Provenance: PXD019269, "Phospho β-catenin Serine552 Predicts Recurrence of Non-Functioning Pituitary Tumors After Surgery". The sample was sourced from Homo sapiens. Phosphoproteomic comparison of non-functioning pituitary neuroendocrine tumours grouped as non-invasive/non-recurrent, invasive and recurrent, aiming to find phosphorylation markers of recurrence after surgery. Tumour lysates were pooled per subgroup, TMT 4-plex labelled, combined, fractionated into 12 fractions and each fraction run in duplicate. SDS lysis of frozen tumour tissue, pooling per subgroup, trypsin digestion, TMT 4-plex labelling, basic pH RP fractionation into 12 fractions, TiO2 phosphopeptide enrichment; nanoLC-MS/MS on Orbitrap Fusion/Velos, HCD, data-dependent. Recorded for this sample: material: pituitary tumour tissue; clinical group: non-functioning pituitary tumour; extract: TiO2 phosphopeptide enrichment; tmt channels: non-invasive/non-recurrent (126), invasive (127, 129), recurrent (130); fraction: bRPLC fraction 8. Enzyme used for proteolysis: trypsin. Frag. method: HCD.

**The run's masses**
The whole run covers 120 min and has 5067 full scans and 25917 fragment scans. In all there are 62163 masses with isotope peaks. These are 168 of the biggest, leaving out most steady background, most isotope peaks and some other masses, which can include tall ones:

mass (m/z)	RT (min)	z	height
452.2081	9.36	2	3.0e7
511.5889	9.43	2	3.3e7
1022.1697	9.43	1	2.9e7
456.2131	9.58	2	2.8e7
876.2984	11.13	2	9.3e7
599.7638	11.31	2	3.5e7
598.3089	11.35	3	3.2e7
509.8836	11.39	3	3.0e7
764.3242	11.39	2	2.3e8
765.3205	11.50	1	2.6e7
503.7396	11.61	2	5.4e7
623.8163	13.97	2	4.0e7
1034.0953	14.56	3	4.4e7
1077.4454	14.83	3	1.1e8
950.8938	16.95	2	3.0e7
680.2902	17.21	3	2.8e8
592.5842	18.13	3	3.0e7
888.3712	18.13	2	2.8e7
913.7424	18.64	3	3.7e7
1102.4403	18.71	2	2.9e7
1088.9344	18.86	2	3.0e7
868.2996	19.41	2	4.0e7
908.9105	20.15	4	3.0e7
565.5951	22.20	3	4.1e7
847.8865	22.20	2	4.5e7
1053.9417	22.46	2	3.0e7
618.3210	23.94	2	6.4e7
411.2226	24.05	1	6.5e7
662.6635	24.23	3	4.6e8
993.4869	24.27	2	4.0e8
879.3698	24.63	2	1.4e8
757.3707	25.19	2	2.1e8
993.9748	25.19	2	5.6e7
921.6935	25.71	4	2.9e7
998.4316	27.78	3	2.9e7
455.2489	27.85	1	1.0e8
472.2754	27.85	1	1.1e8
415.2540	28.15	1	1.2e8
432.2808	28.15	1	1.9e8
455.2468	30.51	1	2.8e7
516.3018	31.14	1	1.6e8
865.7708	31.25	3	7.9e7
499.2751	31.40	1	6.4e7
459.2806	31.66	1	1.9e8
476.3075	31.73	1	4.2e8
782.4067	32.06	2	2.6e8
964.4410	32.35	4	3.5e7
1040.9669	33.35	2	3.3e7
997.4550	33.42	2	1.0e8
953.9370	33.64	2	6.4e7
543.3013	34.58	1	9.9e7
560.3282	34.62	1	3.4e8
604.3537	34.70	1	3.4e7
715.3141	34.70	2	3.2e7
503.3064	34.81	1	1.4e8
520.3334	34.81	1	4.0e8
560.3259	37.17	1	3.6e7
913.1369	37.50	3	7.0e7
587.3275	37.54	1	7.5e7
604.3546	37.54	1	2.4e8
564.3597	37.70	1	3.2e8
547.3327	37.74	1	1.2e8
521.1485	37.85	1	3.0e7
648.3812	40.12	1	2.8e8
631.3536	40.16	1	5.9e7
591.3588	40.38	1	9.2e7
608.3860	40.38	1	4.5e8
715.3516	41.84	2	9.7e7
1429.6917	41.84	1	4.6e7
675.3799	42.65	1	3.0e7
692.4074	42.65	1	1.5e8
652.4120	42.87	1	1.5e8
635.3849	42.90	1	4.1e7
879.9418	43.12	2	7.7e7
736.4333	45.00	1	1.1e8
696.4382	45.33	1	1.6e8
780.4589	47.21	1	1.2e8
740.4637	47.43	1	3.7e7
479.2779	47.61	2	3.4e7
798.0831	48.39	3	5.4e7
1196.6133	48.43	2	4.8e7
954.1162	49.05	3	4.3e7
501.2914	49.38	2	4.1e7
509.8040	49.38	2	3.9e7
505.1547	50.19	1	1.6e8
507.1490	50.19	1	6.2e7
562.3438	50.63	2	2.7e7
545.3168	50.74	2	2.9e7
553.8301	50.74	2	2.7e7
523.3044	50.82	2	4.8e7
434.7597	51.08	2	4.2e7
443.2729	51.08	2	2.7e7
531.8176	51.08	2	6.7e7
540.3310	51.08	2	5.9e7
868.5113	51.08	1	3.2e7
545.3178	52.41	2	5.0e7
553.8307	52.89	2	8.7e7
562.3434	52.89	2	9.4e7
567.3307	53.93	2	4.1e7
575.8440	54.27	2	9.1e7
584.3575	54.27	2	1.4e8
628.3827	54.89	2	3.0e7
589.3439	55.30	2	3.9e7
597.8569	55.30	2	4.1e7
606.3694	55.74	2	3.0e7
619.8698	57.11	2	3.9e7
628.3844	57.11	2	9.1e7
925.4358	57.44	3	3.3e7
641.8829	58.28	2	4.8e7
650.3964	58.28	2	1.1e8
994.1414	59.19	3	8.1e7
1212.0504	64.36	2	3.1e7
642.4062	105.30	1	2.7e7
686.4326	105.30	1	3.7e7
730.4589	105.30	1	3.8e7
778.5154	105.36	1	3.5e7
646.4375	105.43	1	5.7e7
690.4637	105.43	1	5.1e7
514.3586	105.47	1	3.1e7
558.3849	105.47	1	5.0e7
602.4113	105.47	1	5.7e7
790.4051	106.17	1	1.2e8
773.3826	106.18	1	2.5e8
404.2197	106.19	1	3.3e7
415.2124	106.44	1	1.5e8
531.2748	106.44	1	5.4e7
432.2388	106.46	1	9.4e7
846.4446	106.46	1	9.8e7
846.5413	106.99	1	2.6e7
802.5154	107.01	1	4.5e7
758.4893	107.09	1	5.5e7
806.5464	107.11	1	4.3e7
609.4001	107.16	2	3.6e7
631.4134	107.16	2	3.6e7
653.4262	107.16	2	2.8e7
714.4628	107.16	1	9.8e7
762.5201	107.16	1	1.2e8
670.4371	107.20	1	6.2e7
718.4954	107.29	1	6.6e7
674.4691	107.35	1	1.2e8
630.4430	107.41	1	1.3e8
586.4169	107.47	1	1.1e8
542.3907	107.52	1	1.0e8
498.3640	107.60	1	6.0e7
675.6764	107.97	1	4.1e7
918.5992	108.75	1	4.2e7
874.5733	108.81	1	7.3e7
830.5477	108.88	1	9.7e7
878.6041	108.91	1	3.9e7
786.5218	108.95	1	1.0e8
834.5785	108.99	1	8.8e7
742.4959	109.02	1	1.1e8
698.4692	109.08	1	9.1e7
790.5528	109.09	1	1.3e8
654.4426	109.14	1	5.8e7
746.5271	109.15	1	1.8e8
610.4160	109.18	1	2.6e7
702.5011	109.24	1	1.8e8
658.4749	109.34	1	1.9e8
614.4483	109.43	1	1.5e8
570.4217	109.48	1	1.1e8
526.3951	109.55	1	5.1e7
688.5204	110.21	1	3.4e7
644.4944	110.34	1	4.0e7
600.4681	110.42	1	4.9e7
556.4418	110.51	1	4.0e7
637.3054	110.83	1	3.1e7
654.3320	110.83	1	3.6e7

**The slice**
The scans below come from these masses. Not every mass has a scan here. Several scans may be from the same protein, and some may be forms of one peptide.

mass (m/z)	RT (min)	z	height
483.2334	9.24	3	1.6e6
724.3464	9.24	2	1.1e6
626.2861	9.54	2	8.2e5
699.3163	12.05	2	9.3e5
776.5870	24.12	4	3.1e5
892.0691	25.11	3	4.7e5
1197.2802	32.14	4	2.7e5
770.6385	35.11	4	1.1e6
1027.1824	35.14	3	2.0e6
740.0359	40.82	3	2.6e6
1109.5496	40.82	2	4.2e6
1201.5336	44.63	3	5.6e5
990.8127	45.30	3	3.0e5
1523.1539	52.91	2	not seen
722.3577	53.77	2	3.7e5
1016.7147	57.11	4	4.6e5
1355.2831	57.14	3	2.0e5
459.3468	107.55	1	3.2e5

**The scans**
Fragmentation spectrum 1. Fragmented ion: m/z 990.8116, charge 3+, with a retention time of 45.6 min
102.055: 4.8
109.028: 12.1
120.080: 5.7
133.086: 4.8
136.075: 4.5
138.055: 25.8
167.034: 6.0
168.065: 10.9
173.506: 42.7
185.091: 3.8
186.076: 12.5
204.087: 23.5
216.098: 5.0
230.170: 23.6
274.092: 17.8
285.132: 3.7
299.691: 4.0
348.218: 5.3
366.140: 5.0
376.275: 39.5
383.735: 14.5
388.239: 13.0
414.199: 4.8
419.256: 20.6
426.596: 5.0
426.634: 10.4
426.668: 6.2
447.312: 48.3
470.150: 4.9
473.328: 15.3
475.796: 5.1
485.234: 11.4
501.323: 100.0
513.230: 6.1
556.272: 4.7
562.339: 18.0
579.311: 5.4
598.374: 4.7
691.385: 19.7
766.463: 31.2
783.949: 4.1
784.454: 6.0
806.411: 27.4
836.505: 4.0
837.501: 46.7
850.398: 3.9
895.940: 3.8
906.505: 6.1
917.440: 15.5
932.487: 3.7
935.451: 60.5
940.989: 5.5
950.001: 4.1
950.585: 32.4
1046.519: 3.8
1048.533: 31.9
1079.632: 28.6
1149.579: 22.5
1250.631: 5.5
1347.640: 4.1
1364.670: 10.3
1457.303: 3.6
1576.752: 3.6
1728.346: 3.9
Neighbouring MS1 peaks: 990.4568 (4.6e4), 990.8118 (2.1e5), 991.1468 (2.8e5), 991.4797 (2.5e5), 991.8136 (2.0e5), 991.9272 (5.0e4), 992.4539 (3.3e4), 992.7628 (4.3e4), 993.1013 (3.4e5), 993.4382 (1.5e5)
Likeliest peptide: [+229.1629]-GTLPPAALES[+79.9663]SDSANTTIEDEDAK[+229.1629] (45%); [+229.1629]-GTLPPAALESS[+79.9663]DSANTTIEDEDAK[+229.1629] (35%); [+229.1629]-GTLPPAALESSDS[+79.9663]ANTTIEDEDAK[+229.1629] (20%)
These differ only in where the modification sits.
From: Isoform 2 of Calcium/calmodulin-dependent protein kinase type II subunit beta (CAMK2B, Q13554-3)
Labelled peaks for the first candidate: 376.275 -> y1, 447.312 -> y2, 562.339 -> y3, 691.385 -> y4, 806.411 -> y5, 935.451 -> y6, 1048.533 -> y7, 1149.579 -> y8, 1250.631 -> y9, 1364.670 -> y10, 388.239 -> b2, 501.323 -> b3, 598.374 -> b4, 766.463 -> b6, 837.501 -> b7, 950.585 -> b8, 1079.632 -> b9, 917.440 -> y6-18, 1347.640 -> y10-17, 473.328 -> a3, 216.098 -> NT internal, 579.311 -> PPAALE internal, 102.055 -> Imm-E, 230.170 -> cleaved tag

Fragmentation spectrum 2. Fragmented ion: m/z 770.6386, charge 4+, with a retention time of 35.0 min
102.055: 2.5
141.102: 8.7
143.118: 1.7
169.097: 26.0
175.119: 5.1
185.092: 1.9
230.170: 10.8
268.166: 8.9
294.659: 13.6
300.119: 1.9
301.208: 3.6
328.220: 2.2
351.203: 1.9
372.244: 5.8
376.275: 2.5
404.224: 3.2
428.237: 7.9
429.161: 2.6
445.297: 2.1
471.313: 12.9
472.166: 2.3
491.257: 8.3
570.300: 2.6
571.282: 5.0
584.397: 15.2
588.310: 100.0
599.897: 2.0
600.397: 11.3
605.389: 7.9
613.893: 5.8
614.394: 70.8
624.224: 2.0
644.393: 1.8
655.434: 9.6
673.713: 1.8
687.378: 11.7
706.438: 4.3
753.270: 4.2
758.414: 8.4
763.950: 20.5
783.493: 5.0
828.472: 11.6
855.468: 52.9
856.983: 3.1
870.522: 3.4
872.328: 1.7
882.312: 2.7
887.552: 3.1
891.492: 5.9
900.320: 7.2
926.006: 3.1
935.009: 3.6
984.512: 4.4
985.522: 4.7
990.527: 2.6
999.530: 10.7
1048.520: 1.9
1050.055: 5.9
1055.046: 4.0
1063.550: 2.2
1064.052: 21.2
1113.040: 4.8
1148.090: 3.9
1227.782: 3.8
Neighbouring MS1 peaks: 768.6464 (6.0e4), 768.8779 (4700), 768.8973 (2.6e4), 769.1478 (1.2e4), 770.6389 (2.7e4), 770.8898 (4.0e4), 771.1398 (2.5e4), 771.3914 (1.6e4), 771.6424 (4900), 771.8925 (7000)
Likeliest peptide: [+229.1629]-AAVLAQSK[+229.1629]PSDEGS[+79.9663]SEEPAVPSGTAR (80%); [+229.1629]-AAVLAQSK[+229.1629]PSDEGSS[+79.9663]EEPAVPSGTAR (20%)
These differ only in where the modification sits.
From: Rho GTPase-activating protein 36 (ARHGAP36, Q6ZRI8)
Labelled peaks for the first candidate: 175.119 -> y1, 404.224 -> y4, 491.257 -> y5, 588.310 -> y6, 294.659 -> y6(2+), 687.378 -> y7, 758.414 -> y8, 855.468 -> y9, 428.237 -> y9(2+), 984.512 -> y10, 301.208 -> b1, 372.244 -> b2, 471.313 -> b3, 584.397 -> b4, 655.434 -> b5, 783.493 -> b6, 870.522 -> b7, 1227.782 -> b8, 614.394 -> b8(2+), 706.438 -> b10(2+), 763.950 -> b11(2+), 828.472 -> b12(2+), 856.983 -> b13(2+), 1048.520 -> b16(2+), 1113.040 -> b17(2+), 570.300 -> y6-18, 571.282 -> y6-17, 605.389 -> b8-18(2+), 891.492 -> b14-98(2+), 935.009 -> b15-98(2+), 999.530 -> b16-98(2+), 1064.052 -> b17-98(2+), 1148.090 -> b19-98(2+), 141.102 -> PA-28 internal, 169.097 -> PA internal, 185.092 -> PS internal, 268.166 -> PAV internal, 300.119 -> PSD internal, 429.161 -> PSDE internal, 445.297 -> SK[+229.1629] internal, 644.393 -> AQSK[+229.1629] internal, 102.055 -> Imm-E, 230.170 -> cleaved tag, 985.522 -> y10 iso1

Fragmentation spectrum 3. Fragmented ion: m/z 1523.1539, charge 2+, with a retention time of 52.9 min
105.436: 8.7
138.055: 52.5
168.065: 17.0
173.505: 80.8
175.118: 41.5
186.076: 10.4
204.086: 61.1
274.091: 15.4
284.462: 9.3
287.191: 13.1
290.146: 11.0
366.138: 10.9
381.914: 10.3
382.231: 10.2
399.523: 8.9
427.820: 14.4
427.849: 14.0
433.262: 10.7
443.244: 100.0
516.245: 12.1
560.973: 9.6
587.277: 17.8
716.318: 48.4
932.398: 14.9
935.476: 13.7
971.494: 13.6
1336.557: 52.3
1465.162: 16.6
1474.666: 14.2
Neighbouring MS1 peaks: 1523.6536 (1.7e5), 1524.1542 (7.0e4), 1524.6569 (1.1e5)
Likeliest peptide: [+229.1629]-GSSPGIQDT[+79.9663]LEAEDGAFETDEAPEDR (45%); [+229.1629]-GSS[+79.9663]PGIQDTLEAEDGAFETDEAPEDR (40%); [+229.1629]-GS[+79.9663]SPGIQDTLEAEDGAFETDEAPEDR (5%)
These differ only in where the modification sits.
From: WD repeat-containing protein 3 (WDR3, Q9UNX4)
Labelled peaks for the first candidate: 175.118 -> y1, 290.146 -> y2, 516.245 -> y4, 587.277 -> y5, 716.318 -> y6, 932.398 -> y8, 1336.557 -> y12, 287.191 -> b1, 971.494 -> b8, 443.244 -> b3-18, 433.262 -> a3

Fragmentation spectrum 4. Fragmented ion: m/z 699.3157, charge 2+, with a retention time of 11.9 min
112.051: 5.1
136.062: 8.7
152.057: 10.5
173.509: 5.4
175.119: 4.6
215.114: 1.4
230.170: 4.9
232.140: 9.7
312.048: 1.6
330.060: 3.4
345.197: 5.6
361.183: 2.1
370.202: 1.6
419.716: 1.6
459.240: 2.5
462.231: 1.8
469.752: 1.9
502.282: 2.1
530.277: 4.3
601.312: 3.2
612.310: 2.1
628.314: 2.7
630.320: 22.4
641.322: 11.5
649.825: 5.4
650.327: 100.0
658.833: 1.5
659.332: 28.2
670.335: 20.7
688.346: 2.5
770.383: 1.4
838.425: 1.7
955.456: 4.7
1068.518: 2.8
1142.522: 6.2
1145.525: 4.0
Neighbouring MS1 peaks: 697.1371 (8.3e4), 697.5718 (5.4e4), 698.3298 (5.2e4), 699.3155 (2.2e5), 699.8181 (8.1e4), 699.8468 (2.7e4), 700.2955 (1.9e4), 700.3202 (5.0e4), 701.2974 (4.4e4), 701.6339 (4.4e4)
Likeliest peptide: [+229.1629]-DGGAAS[+79.9663]PATEGR (99%)
From: CLIP-associating protein 1 (CLASP1, Q7Z460)
Labelled peaks: 175.119 -> y1, 232.140 -> y2, 361.183 -> y3, 462.231 -> y4, 630.320 -> y6, 345.197 -> b1, 459.240 -> b3, 530.277 -> b4, 601.312 -> b5, 215.114 -> y2-17, 612.310 -> y6-18, 770.383 -> y8-98, 955.456 -> y11-98, 670.335 -> b6-98, 838.425 -> b8-98, 1068.518 -> b10-98, 502.282 -> a4, 650.327 -> precursor-98(2+), 230.170 -> cleaved tag

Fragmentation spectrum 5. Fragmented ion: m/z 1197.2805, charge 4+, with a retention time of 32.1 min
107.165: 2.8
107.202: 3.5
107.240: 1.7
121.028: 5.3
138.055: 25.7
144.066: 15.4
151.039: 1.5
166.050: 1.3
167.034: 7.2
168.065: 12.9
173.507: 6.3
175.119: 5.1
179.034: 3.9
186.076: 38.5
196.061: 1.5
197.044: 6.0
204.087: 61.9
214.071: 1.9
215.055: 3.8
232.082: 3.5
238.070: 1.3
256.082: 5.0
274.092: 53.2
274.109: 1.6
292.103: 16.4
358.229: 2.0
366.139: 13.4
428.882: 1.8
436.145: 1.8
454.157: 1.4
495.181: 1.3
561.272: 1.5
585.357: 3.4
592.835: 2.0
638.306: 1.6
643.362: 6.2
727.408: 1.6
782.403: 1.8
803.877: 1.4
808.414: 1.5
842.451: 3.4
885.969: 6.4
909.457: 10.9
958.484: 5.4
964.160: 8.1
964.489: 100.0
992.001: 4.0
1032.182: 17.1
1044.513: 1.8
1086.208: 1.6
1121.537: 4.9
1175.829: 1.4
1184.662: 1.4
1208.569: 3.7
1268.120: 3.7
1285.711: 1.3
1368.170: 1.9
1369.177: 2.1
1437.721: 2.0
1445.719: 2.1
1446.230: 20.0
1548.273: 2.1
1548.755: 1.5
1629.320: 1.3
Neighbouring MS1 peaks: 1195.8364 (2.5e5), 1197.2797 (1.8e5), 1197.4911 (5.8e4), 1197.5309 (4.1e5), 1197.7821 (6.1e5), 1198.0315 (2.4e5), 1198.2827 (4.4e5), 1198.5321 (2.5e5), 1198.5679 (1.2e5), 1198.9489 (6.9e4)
Likeliest peptide: [+229.1629]-GAPNK[+229.1629]EETPATESPDTGLYYHR with O-linked sugar of composition HexNAc2Hex2NeuAc4 (+1894.646 Da) (unlocalised) (90%)
From: Nucleobindin-1 (NUCB1, Q02818)
Labelled peaks: 175.119 -> y1, 638.306 -> y4, 808.414 -> y6, 909.457 -> y7, 1121.537 -> y9, 561.272 -> y9(2+), 1208.569 -> y10, 803.877 -> y14(2+), 358.229 -> b2, 1184.662 -> b7, 592.835 -> b7(2+), 1285.711 -> b8, 643.362 -> b8(2+), 727.408 -> b10(2+), 842.451 -> b12(2+), 885.969 -> b13(2+), 992.001 -> b15(2+), 138.055 -> ox HexNAc fragment, 144.066 -> ox HexNAc fragment, 168.065 -> ox HexNAc-2H2O, 186.076 -> ox HexNAc-H2O, 204.087 -> ox HexNAc, 274.092 -> ox NeuAc-H2O, 292.103 -> ox NeuAc, 366.139 -> ox HexHexNAc, 964.489 -> Y0(3+), 1032.182 -> Y1(3+), 1446.230 -> Y0(2+)

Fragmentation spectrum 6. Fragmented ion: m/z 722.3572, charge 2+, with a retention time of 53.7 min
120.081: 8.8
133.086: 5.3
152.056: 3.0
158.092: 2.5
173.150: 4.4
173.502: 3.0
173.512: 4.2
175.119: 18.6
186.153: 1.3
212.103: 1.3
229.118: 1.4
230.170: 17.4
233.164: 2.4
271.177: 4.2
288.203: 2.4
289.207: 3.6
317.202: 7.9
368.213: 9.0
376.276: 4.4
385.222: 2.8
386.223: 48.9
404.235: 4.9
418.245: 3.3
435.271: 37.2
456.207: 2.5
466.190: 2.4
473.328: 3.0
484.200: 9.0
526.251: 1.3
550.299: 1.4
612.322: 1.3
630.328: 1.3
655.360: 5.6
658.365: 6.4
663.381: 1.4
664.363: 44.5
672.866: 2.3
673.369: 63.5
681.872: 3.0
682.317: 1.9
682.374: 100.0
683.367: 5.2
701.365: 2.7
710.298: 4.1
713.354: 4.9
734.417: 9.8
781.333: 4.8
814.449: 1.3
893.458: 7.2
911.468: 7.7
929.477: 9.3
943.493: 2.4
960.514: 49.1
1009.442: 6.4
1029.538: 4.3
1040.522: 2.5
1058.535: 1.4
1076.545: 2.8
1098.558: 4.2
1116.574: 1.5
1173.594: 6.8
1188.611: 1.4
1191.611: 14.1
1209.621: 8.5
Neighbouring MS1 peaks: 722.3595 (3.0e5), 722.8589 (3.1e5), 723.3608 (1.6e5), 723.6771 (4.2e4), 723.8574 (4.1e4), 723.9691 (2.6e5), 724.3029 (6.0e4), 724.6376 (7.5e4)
Likeliest peptide: [+229.1629]-SS[+79.9663]PEALDFIR (99%)
From: Rho GTPase-activating protein 36 (ARHGAP36, Q6ZRI8)
Labelled peaks: 175.119 -> y1, 288.203 -> y2, 435.271 -> y3, 550.299 -> y4, 663.381 -> y5, 734.417 -> y6, 960.514 -> y8, 317.202 -> b1, 484.200 -> b2, 710.298 -> b4, 781.333 -> b5, 1009.442 -> b7, 158.092 -> y1-17, 271.177 -> y2-17, 418.245 -> y3-17, 943.493 -> y8-17, 1029.538 -> y9-98, 386.223 -> b2-98, 466.190 -> b2-18, 612.322 -> b4-98, 911.468 -> b7-98, 1058.535 -> b8-98, 289.207 -> a1, 456.207 -> a2, 673.369 -> precursor-98(2+), 713.354 -> precursor-18(2+), 229.118 -> LD internal, 526.251 -> PEALD internal, 120.081 -> Imm-F, 230.170 -> cleaved tag

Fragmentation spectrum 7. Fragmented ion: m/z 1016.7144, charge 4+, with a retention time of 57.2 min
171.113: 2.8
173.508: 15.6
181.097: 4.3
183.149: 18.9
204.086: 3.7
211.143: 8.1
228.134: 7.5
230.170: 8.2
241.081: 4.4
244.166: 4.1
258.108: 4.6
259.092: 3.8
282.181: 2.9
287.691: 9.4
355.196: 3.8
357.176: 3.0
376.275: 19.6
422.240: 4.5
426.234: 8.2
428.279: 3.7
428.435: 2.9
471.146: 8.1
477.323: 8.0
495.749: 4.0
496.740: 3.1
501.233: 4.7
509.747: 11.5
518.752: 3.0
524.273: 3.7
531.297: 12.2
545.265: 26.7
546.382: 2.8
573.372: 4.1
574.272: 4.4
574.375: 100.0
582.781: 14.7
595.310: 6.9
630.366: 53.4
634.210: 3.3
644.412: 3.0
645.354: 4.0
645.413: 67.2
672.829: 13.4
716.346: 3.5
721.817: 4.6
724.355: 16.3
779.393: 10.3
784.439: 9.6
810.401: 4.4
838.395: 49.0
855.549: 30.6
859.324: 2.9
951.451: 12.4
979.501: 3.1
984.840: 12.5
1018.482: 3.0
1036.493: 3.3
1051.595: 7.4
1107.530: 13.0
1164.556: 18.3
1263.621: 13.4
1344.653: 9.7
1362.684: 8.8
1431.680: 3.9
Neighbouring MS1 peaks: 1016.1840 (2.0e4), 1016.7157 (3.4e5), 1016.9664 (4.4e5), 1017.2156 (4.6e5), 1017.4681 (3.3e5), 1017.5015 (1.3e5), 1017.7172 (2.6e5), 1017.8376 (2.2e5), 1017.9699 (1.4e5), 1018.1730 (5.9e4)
Likeliest peptide: [+229.1629]-YMAENPTAGVVQEEEEDNLEYDS[+79.9663]DGNPIAPTK[+229.1629] (50%); [+229.1629]-YMAENPTAGVVQEEEEDNLEY[+79.9663]DSDGNPIAPTK[+229.1629] (40%)
These differ only in where the modification sits.
From: ATP-dependent RNA helicase DDX42 (DDX42, Q86XP3)
Labelled peaks for the first candidate: 376.275 -> y1, 477.323 -> y2, 574.375 -> y3, 287.691 -> y3(2+), 645.413 -> y4, 855.549 -> y6, 428.279 -> y6(2+), 524.273 -> b2, 595.310 -> b3, 724.355 -> b4, 838.395 -> b5, 1036.493 -> b7, 1107.530 -> b8, 1164.556 -> b9, 1263.621 -> b10, 1362.684 -> b11, 1018.482 -> b7-18, 810.401 -> a5, 183.149 -> PI-28 internal, 211.143 -> PI internal, 228.134 -> VQ internal, 241.081 -> EE-18 internal, 258.108 -> QE internal, 259.092 -> EE internal, 282.181 -> PIA internal, 357.176 -> VQE internal, 426.234 -> PTAGV internal, 230.170 -> cleaved tag

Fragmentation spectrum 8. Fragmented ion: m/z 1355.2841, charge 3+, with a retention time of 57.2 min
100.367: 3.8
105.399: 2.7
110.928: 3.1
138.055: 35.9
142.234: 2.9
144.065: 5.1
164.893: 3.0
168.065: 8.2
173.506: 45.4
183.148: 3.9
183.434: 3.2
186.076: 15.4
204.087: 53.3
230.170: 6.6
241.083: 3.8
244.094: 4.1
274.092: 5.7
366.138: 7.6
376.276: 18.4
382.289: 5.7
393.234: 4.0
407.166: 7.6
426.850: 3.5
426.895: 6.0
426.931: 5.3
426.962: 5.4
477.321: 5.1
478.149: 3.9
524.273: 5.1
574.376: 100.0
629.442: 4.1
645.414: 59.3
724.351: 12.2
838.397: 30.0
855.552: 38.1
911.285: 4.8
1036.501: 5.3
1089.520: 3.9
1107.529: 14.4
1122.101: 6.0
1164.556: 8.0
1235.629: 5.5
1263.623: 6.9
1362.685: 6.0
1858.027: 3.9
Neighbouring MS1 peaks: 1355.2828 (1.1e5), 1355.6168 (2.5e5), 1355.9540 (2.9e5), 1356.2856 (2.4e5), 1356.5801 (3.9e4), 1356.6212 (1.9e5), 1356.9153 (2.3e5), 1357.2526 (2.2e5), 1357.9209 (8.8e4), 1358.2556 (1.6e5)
Likeliest peptide: [+229.1629]-YMAENPTAGVVQEEEEDNLEYDS[+79.9663]DGNPIAPTK[+229.1629] (70%); [+229.1629]-YMAENPTAGVVQEEEEDNLEY[+79.9663]DSDGNPIAPTK[+229.1629] (15%)
These differ only in where the modification sits.
From: ATP-dependent RNA helicase DDX42 (DDX42, Q86XP3)
Labelled peaks for the first candidate: 376.276 -> y1, 477.321 -> y2, 574.376 -> y3, 645.414 -> y4, 855.552 -> y6, 393.234 -> b1, 524.273 -> b2, 724.351 -> b4, 838.397 -> b5, 1036.501 -> b7, 1107.529 -> b8, 1164.556 -> b9, 1263.623 -> b10, 1362.685 -> b11, 1089.520 -> b8-18, 1235.629 -> a10, 244.094 -> EN internal, 230.170 -> cleaved tag

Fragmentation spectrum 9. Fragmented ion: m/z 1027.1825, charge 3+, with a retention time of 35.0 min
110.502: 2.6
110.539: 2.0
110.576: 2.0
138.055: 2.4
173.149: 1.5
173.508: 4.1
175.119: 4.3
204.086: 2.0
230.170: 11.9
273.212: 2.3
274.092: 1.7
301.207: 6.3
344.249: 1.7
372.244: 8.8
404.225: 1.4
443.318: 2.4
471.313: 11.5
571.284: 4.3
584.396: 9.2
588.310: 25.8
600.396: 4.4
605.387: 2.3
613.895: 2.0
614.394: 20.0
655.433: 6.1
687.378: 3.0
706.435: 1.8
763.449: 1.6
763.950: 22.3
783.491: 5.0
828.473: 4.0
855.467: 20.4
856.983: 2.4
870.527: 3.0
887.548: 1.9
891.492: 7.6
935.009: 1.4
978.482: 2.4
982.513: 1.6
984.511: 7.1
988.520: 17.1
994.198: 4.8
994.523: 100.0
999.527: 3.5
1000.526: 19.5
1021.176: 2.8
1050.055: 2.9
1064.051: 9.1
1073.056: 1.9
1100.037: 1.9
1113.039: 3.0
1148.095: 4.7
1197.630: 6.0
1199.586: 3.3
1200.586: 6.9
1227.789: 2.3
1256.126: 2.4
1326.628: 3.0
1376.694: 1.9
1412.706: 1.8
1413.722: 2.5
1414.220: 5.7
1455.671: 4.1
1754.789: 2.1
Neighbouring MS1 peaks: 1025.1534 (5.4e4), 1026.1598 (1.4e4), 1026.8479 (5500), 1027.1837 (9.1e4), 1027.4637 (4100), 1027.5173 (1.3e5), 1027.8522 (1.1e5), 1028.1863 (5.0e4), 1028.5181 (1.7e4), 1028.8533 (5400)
Likeliest peptide: [+229.1629]-AAVLAQSK[+229.1629]PSDEGS[+79.9663]SEEPAVPSGTAR (98%)
From: Rho GTPase-activating protein 36 (ARHGAP36, Q6ZRI8)
Labelled peaks: 175.119 -> y1, 404.225 -> y4, 588.310 -> y6, 687.378 -> y7, 855.467 -> y9, 984.511 -> y10, 1200.586 -> y12, 301.207 -> b1, 372.244 -> b2, 471.313 -> b3, 584.396 -> b4, 655.433 -> b5, 783.491 -> b6, 870.527 -> b7, 1227.789 -> b8, 614.394 -> b8(2+), 706.435 -> b10(2+), 763.950 -> b11(2+), 828.473 -> b12(2+), 856.983 -> b13(2+), 1113.039 -> b17(2+), 571.284 -> y6-17, 1326.628 -> y14-98, 1455.671 -> y15-98, 1754.789 -> y18-98, 1100.037 -> y20-98(2+), 1199.586 -> y22-98(2+), 1256.126 -> y23-98(2+), 605.387 -> b8-18(2+), 891.492 -> b14-98(2+), 935.009 -> b15-98(2+), 999.527 -> b16-98(2+), 1064.051 -> b17-98(2+), 1148.095 -> b19-98(2+), 1197.630 -> b20-98(2+), 273.212 -> a1, 344.249 -> a2, 443.318 -> a3, 994.523 -> precursor-98(3+), 1021.176 -> precursor-18(3+), 230.170 -> cleaved tag

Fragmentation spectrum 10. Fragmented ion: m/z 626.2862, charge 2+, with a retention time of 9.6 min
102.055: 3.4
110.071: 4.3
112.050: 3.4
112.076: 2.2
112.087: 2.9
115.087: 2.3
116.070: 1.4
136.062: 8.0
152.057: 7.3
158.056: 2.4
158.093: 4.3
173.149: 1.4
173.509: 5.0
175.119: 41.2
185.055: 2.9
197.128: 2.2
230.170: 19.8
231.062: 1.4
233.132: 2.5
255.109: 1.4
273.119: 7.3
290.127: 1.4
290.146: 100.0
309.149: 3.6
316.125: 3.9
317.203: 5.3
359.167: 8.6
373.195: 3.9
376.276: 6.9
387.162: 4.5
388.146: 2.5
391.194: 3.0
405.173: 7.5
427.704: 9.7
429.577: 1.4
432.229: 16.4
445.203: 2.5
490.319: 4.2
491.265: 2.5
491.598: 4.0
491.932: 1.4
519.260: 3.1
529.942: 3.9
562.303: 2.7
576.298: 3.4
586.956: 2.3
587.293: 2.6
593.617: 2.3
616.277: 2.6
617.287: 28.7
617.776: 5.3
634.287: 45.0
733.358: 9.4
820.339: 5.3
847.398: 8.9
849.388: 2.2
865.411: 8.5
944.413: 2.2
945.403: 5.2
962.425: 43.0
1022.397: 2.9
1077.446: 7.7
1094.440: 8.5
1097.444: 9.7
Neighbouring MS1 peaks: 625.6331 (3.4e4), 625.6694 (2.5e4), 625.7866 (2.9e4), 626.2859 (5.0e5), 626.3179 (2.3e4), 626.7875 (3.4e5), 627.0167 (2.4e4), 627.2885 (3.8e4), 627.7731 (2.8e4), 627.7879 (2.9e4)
Likeliest peptide: [+229.1629]-SDSDVNN[+0.9840]DR (99%)
From: Ubiquitin carboxyl-terminal hydrolase 47 (USP47, Q96K76)
Labelled peaks: 175.119 -> y1, 290.146 -> y2, 405.173 -> y3, 820.339 -> y7, 317.203 -> b1, 432.229 -> b2, 519.260 -> b3, 634.287 -> b4, 733.358 -> b5, 847.398 -> b6, 962.425 -> b7, 1077.446 -> b8, 158.093 -> y1-17, 273.119 -> y2-17, 387.162 -> y3-18, 388.146 -> y3-17, 616.277 -> b4-18, 944.413 -> b7-18, 945.403 -> b7-17, 491.265 -> a3, 617.776 -> precursor-17(2+), 231.062 -> N[+0.9840]D internal, 112.087 -> Imm-R-17, 230.170 -> cleaved tag

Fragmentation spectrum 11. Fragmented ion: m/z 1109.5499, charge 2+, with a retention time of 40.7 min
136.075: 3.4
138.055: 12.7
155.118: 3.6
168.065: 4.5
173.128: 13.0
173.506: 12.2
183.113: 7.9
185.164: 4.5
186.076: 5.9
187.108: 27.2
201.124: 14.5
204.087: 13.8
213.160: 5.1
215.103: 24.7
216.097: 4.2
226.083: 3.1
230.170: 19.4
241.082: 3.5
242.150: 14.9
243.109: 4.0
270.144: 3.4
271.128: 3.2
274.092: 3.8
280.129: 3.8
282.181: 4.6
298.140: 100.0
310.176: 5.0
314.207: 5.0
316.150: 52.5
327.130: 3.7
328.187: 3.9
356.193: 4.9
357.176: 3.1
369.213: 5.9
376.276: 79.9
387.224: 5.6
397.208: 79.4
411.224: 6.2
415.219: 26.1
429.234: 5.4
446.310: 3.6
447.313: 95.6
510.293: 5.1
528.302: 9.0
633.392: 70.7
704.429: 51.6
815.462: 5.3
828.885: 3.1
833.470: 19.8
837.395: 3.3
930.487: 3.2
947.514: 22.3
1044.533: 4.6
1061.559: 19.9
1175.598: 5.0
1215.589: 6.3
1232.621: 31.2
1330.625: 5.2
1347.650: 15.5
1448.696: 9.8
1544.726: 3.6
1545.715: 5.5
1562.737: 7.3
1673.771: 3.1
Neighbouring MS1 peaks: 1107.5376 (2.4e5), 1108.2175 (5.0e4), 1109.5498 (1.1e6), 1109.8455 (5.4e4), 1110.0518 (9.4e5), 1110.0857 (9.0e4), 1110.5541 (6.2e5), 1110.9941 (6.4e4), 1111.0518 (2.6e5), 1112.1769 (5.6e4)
Likeliest peptide: DVTVLQNTDGNNNEAWAK[+229.1629] (99%)
From: Lactotransferrin (LTF, P02788)
Labelled peaks: 376.276 -> y1, 447.313 -> y2, 633.392 -> y3, 704.429 -> y4, 833.470 -> y5, 947.514 -> y6, 1061.559 -> y7, 1175.598 -> y8, 1232.621 -> y9, 1347.650 -> y10, 1448.696 -> y11, 1562.737 -> y12, 215.103 -> b2, 316.150 -> b3, 415.219 -> b4, 528.302 -> b5, 815.462 -> y5-18, 930.487 -> y6-17, 1044.533 -> y7-17, 1215.589 -> y9-17, 1330.625 -> y10-17, 1544.726 -> y12-18, 1545.715 -> y12-17, 1673.771 -> y13-17, 837.395 -> y13-17(2+), 298.140 -> b3-18, 397.208 -> b4-18, 510.293 -> b5-18, 187.108 -> a2, 387.224 -> a4, 173.128 -> VT-28 internal, 183.113 -> VT-18 internal, 185.164 -> VL-28 internal, 201.124 -> VT internal, 213.160 -> VL internal, 216.097 -> NT internal, 242.150 -> LQ internal, 243.109 -> QN internal, 314.207 -> TVL internal, 356.193 -> LQN internal, 230.170 -> cleaved tag

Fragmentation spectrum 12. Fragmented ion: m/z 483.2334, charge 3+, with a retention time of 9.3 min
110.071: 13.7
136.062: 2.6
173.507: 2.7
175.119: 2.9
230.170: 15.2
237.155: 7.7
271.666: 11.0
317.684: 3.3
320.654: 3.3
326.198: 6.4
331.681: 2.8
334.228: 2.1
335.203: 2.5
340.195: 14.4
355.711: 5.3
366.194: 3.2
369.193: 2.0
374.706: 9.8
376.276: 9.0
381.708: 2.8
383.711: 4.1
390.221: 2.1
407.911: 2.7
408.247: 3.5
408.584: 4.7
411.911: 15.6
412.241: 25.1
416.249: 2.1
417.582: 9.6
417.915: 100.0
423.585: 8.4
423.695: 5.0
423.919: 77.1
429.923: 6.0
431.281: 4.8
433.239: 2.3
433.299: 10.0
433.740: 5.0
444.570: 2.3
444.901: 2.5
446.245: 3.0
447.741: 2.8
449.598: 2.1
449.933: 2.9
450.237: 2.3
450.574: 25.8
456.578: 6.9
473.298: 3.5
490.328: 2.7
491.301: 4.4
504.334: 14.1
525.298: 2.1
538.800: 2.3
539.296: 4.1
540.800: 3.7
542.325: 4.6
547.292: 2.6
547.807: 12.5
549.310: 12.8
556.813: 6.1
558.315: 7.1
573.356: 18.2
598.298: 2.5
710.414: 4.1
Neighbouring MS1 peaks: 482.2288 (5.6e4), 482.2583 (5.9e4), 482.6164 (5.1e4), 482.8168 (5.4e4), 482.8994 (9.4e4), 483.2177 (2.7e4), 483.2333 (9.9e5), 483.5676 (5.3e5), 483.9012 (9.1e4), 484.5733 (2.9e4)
Likeliest peptide: [+229.1629]-SRS[+79.9663]HS[+79.9663]AGK[+229.1629] (95%); [+229.1629]-S[+79.9663]RSHS[+79.9663]AGK[+229.1629] (5%)
These differ only in where the modification sits.
From: Serine/arginine-rich splicing factor 4 (SRSF4, Q08170)
Labelled peaks for the first candidate: 376.276 -> y1, 433.299 -> y2, 504.334 -> y3, 237.155 -> b2(2+), 320.654 -> b3(2+), 573.356 -> y4-98, 710.414 -> y5-98, 355.711 -> y5-98(2+), 542.325 -> b3-98, 271.666 -> b3-98(2+), 340.195 -> b4-98(2+), 423.695 -> b5-98(2+), 450.574 -> precursor-98(3+), 110.071 -> Imm-H, 230.170 -> cleaved tag

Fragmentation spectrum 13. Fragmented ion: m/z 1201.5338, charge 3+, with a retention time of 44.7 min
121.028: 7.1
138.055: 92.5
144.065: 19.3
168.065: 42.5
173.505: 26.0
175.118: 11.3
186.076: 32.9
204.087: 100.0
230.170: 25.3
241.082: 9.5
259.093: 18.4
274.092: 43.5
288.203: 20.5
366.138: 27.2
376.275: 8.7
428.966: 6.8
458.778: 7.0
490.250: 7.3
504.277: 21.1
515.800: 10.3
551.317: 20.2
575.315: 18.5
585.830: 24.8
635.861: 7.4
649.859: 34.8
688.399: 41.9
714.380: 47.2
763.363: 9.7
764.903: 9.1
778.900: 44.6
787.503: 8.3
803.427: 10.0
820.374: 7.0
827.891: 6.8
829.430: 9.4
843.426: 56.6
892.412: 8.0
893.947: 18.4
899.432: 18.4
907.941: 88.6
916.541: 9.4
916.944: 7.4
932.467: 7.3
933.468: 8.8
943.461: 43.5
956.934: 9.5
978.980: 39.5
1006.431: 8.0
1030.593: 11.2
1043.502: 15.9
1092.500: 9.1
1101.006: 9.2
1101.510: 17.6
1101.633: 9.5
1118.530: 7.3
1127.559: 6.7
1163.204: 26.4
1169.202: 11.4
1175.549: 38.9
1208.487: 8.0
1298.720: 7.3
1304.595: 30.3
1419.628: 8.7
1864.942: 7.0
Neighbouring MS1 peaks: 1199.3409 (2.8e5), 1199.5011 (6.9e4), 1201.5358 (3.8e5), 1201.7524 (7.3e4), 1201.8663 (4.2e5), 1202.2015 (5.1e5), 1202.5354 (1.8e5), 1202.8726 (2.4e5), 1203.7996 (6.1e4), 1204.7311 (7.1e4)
Likeliest peptide: [+229.1629]-K[+229.1629]AEENAS[+79.9663]QEEEEAAEDEGGEEDLASELR (99%)
From: Zinc fingers and homeoboxes protein 3 (ZHX3, Q9H4I2)
Labelled peaks: 175.118 -> y1, 288.203 -> y2, 504.277 -> y4, 575.315 -> y5, 688.399 -> y6, 803.427 -> y7, 932.467 -> y8, 1118.530 -> y10, 1175.549 -> y11, 1304.595 -> y12, 1419.628 -> y13, 787.503 -> b3, 916.541 -> b4, 458.778 -> b4(2+), 1030.593 -> b5, 515.800 -> b5(2+), 1101.633 -> b6, 551.317 -> b6(2+), 763.363 -> b9(2+), 827.891 -> b10(2+), 892.412 -> b11(2+), 956.934 -> b12(2+), 1092.500 -> b15(2+), 1043.502 -> y9-18, 1101.510 -> y10-17, 585.830 -> b7-98(2+), 1298.720 -> b8-98, 649.859 -> b8-98(2+), 714.380 -> b9-98(2+), 778.900 -> b10-98(2+), 843.426 -> b11-98(2+), 907.941 -> b12-98(2+), 943.461 -> b13-98(2+), 978.980 -> b14-98(2+), 1101.006 -> b16-98(2+), 241.082 -> EE-18 internal, 259.093 -> EE internal, 230.170 -> cleaved tag

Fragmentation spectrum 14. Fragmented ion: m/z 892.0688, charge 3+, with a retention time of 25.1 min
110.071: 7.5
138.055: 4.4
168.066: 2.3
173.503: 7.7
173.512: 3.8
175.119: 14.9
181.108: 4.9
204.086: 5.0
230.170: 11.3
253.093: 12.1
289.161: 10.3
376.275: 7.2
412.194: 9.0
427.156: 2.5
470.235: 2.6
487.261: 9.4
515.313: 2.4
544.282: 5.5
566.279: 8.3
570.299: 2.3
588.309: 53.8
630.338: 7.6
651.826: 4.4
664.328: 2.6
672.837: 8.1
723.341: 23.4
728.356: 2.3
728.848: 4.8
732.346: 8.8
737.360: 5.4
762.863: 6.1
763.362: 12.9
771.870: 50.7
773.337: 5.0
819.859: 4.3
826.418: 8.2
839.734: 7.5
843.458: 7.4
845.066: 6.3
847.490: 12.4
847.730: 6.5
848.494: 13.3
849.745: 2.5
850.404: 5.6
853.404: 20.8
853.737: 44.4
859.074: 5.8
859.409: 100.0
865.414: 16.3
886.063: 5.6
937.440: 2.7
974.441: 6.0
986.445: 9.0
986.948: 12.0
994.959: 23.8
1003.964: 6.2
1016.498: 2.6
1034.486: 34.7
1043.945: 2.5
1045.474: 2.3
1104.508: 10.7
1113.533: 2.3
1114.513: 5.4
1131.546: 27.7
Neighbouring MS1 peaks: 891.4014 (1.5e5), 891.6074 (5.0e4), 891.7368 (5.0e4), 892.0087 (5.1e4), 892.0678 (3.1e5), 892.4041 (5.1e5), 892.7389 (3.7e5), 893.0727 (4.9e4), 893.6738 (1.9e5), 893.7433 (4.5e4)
Likeliest peptide: [+229.1629]-ERDSGLEDGRES[+79.9663]PSFDTPSQR (99%)
From: Sodium-driven chloride bicarbonate exchanger (SLC4A10, Q6U841)
Labelled peaks: 175.119 -> y1, 487.261 -> y4, 588.309 -> y5, 850.404 -> y7, 937.440 -> y8, 1034.486 -> y9, 515.313 -> b2, 630.338 -> b3, 1131.546 -> b8, 566.279 -> b8(2+), 672.837 -> b10(2+), 737.360 -> b11(2+), 986.445 -> b15(2+), 1043.945 -> b16(2+), 470.235 -> y4-17, 570.299 -> y5-18, 723.341 -> y13-98(2+), 1113.533 -> b8-18, 1114.513 -> b8-17, 664.328 -> b10-17(2+), 728.356 -> b11-18(2+), 728.848 -> b11-17(2+), 771.870 -> b12-98(2+), 994.959 -> b16-98(2+), 1045.474 -> b17-98(2+), 859.409 -> precursor-98(3+), 886.063 -> precursor-18(3+), 230.170 -> cleaved tag, 986.948 -> b15(2+) iso1

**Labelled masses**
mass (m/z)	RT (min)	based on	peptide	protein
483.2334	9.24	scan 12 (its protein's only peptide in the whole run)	[+229.1629]-SRS[+79.9663]HS[+79.9663]AGK[+229.1629] (site uncertain)	SRSF4 (rests on one peptide)
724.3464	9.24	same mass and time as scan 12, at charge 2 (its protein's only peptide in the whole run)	[+229.1629]-SRS[+79.9663]HS[+79.9663]AGK[+229.1629] (site uncertain)	SRSF4 (rests on one peptide)
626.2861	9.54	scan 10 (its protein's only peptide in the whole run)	[+229.1629]-SDSDVNN[+0.9840]DR	USP47 (rests on one peptide)
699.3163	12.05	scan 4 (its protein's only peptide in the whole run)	[+229.1629]-DGGAAS[+79.9663]PATEGR	CLASP1 (rests on one peptide)
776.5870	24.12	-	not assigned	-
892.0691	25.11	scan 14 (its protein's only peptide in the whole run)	[+229.1629]-ERDSGLEDGRES[+79.9663]PSFDTPSQR	SLC4A10 (rests on one peptide)
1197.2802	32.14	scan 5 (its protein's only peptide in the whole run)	[+229.1629]-GAPNK[+229.1629]EETPATESPDTGLYYHR with O-linked sugar of composition HexNAc2Hex2NeuAc4 (+1894.646 Da) (unlocalised)	NUCB1 (rests on one peptide)
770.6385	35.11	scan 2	[+229.1629]-AAVLAQSK[+229.1629]PSDEGS[+79.9663]SEEPAVPSGTAR (site uncertain)	ARHGAP36
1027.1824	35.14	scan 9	[+229.1629]-AAVLAQSK[+229.1629]PSDEGS[+79.9663]SEEPAVPSGTAR	ARHGAP36
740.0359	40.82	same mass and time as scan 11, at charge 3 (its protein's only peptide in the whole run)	DVTVLQNTDGNNNEAWAK[+229.1629]	LTF (rests on one peptide)
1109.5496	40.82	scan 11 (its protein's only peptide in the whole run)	DVTVLQNTDGNNNEAWAK[+229.1629]	LTF (rests on one peptide)
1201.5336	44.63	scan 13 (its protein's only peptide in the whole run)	[+229.1629]-K[+229.1629]AEENAS[+79.9663]QEEEEAAEDEGGEEDLASELR	ZHX3 (rests on one peptide)
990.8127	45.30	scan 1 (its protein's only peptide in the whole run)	[+229.1629]-GTLPPAALES[+79.9663]SDSANTTIEDEDAK[+229.1629] (site uncertain)	CAMK2B (rests on one peptide)
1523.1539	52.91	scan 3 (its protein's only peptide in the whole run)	[+229.1629]-GSSPGIQDT[+79.9663]LEAEDGAFETDEAPEDR (site uncertain)	WDR3 (rests on one peptide)
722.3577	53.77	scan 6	[+229.1629]-SS[+79.9663]PEALDFIR	ARHGAP36
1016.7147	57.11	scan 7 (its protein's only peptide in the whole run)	[+229.1629]-YMAENPTAGVVQEEEEDNLEYDS[+79.9663]DGNPIAPTK[+229.1629] (site uncertain)	DDX42 (rests on one peptide)
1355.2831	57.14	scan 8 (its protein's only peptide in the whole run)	[+229.1629]-YMAENPTAGVVQEEEEDNLEYDS[+79.9663]DGNPIAPTK[+229.1629] (site uncertain)	DDX42 (rests on one peptide)
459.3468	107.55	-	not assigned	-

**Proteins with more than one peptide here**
- Scans 2, 6 and 9: 2 peptides of Rho GTPase-activating protein 36 (ARHGAP36, Q6ZRI8). These scans cover residues 443-452 and 484-509 of its 547 residues.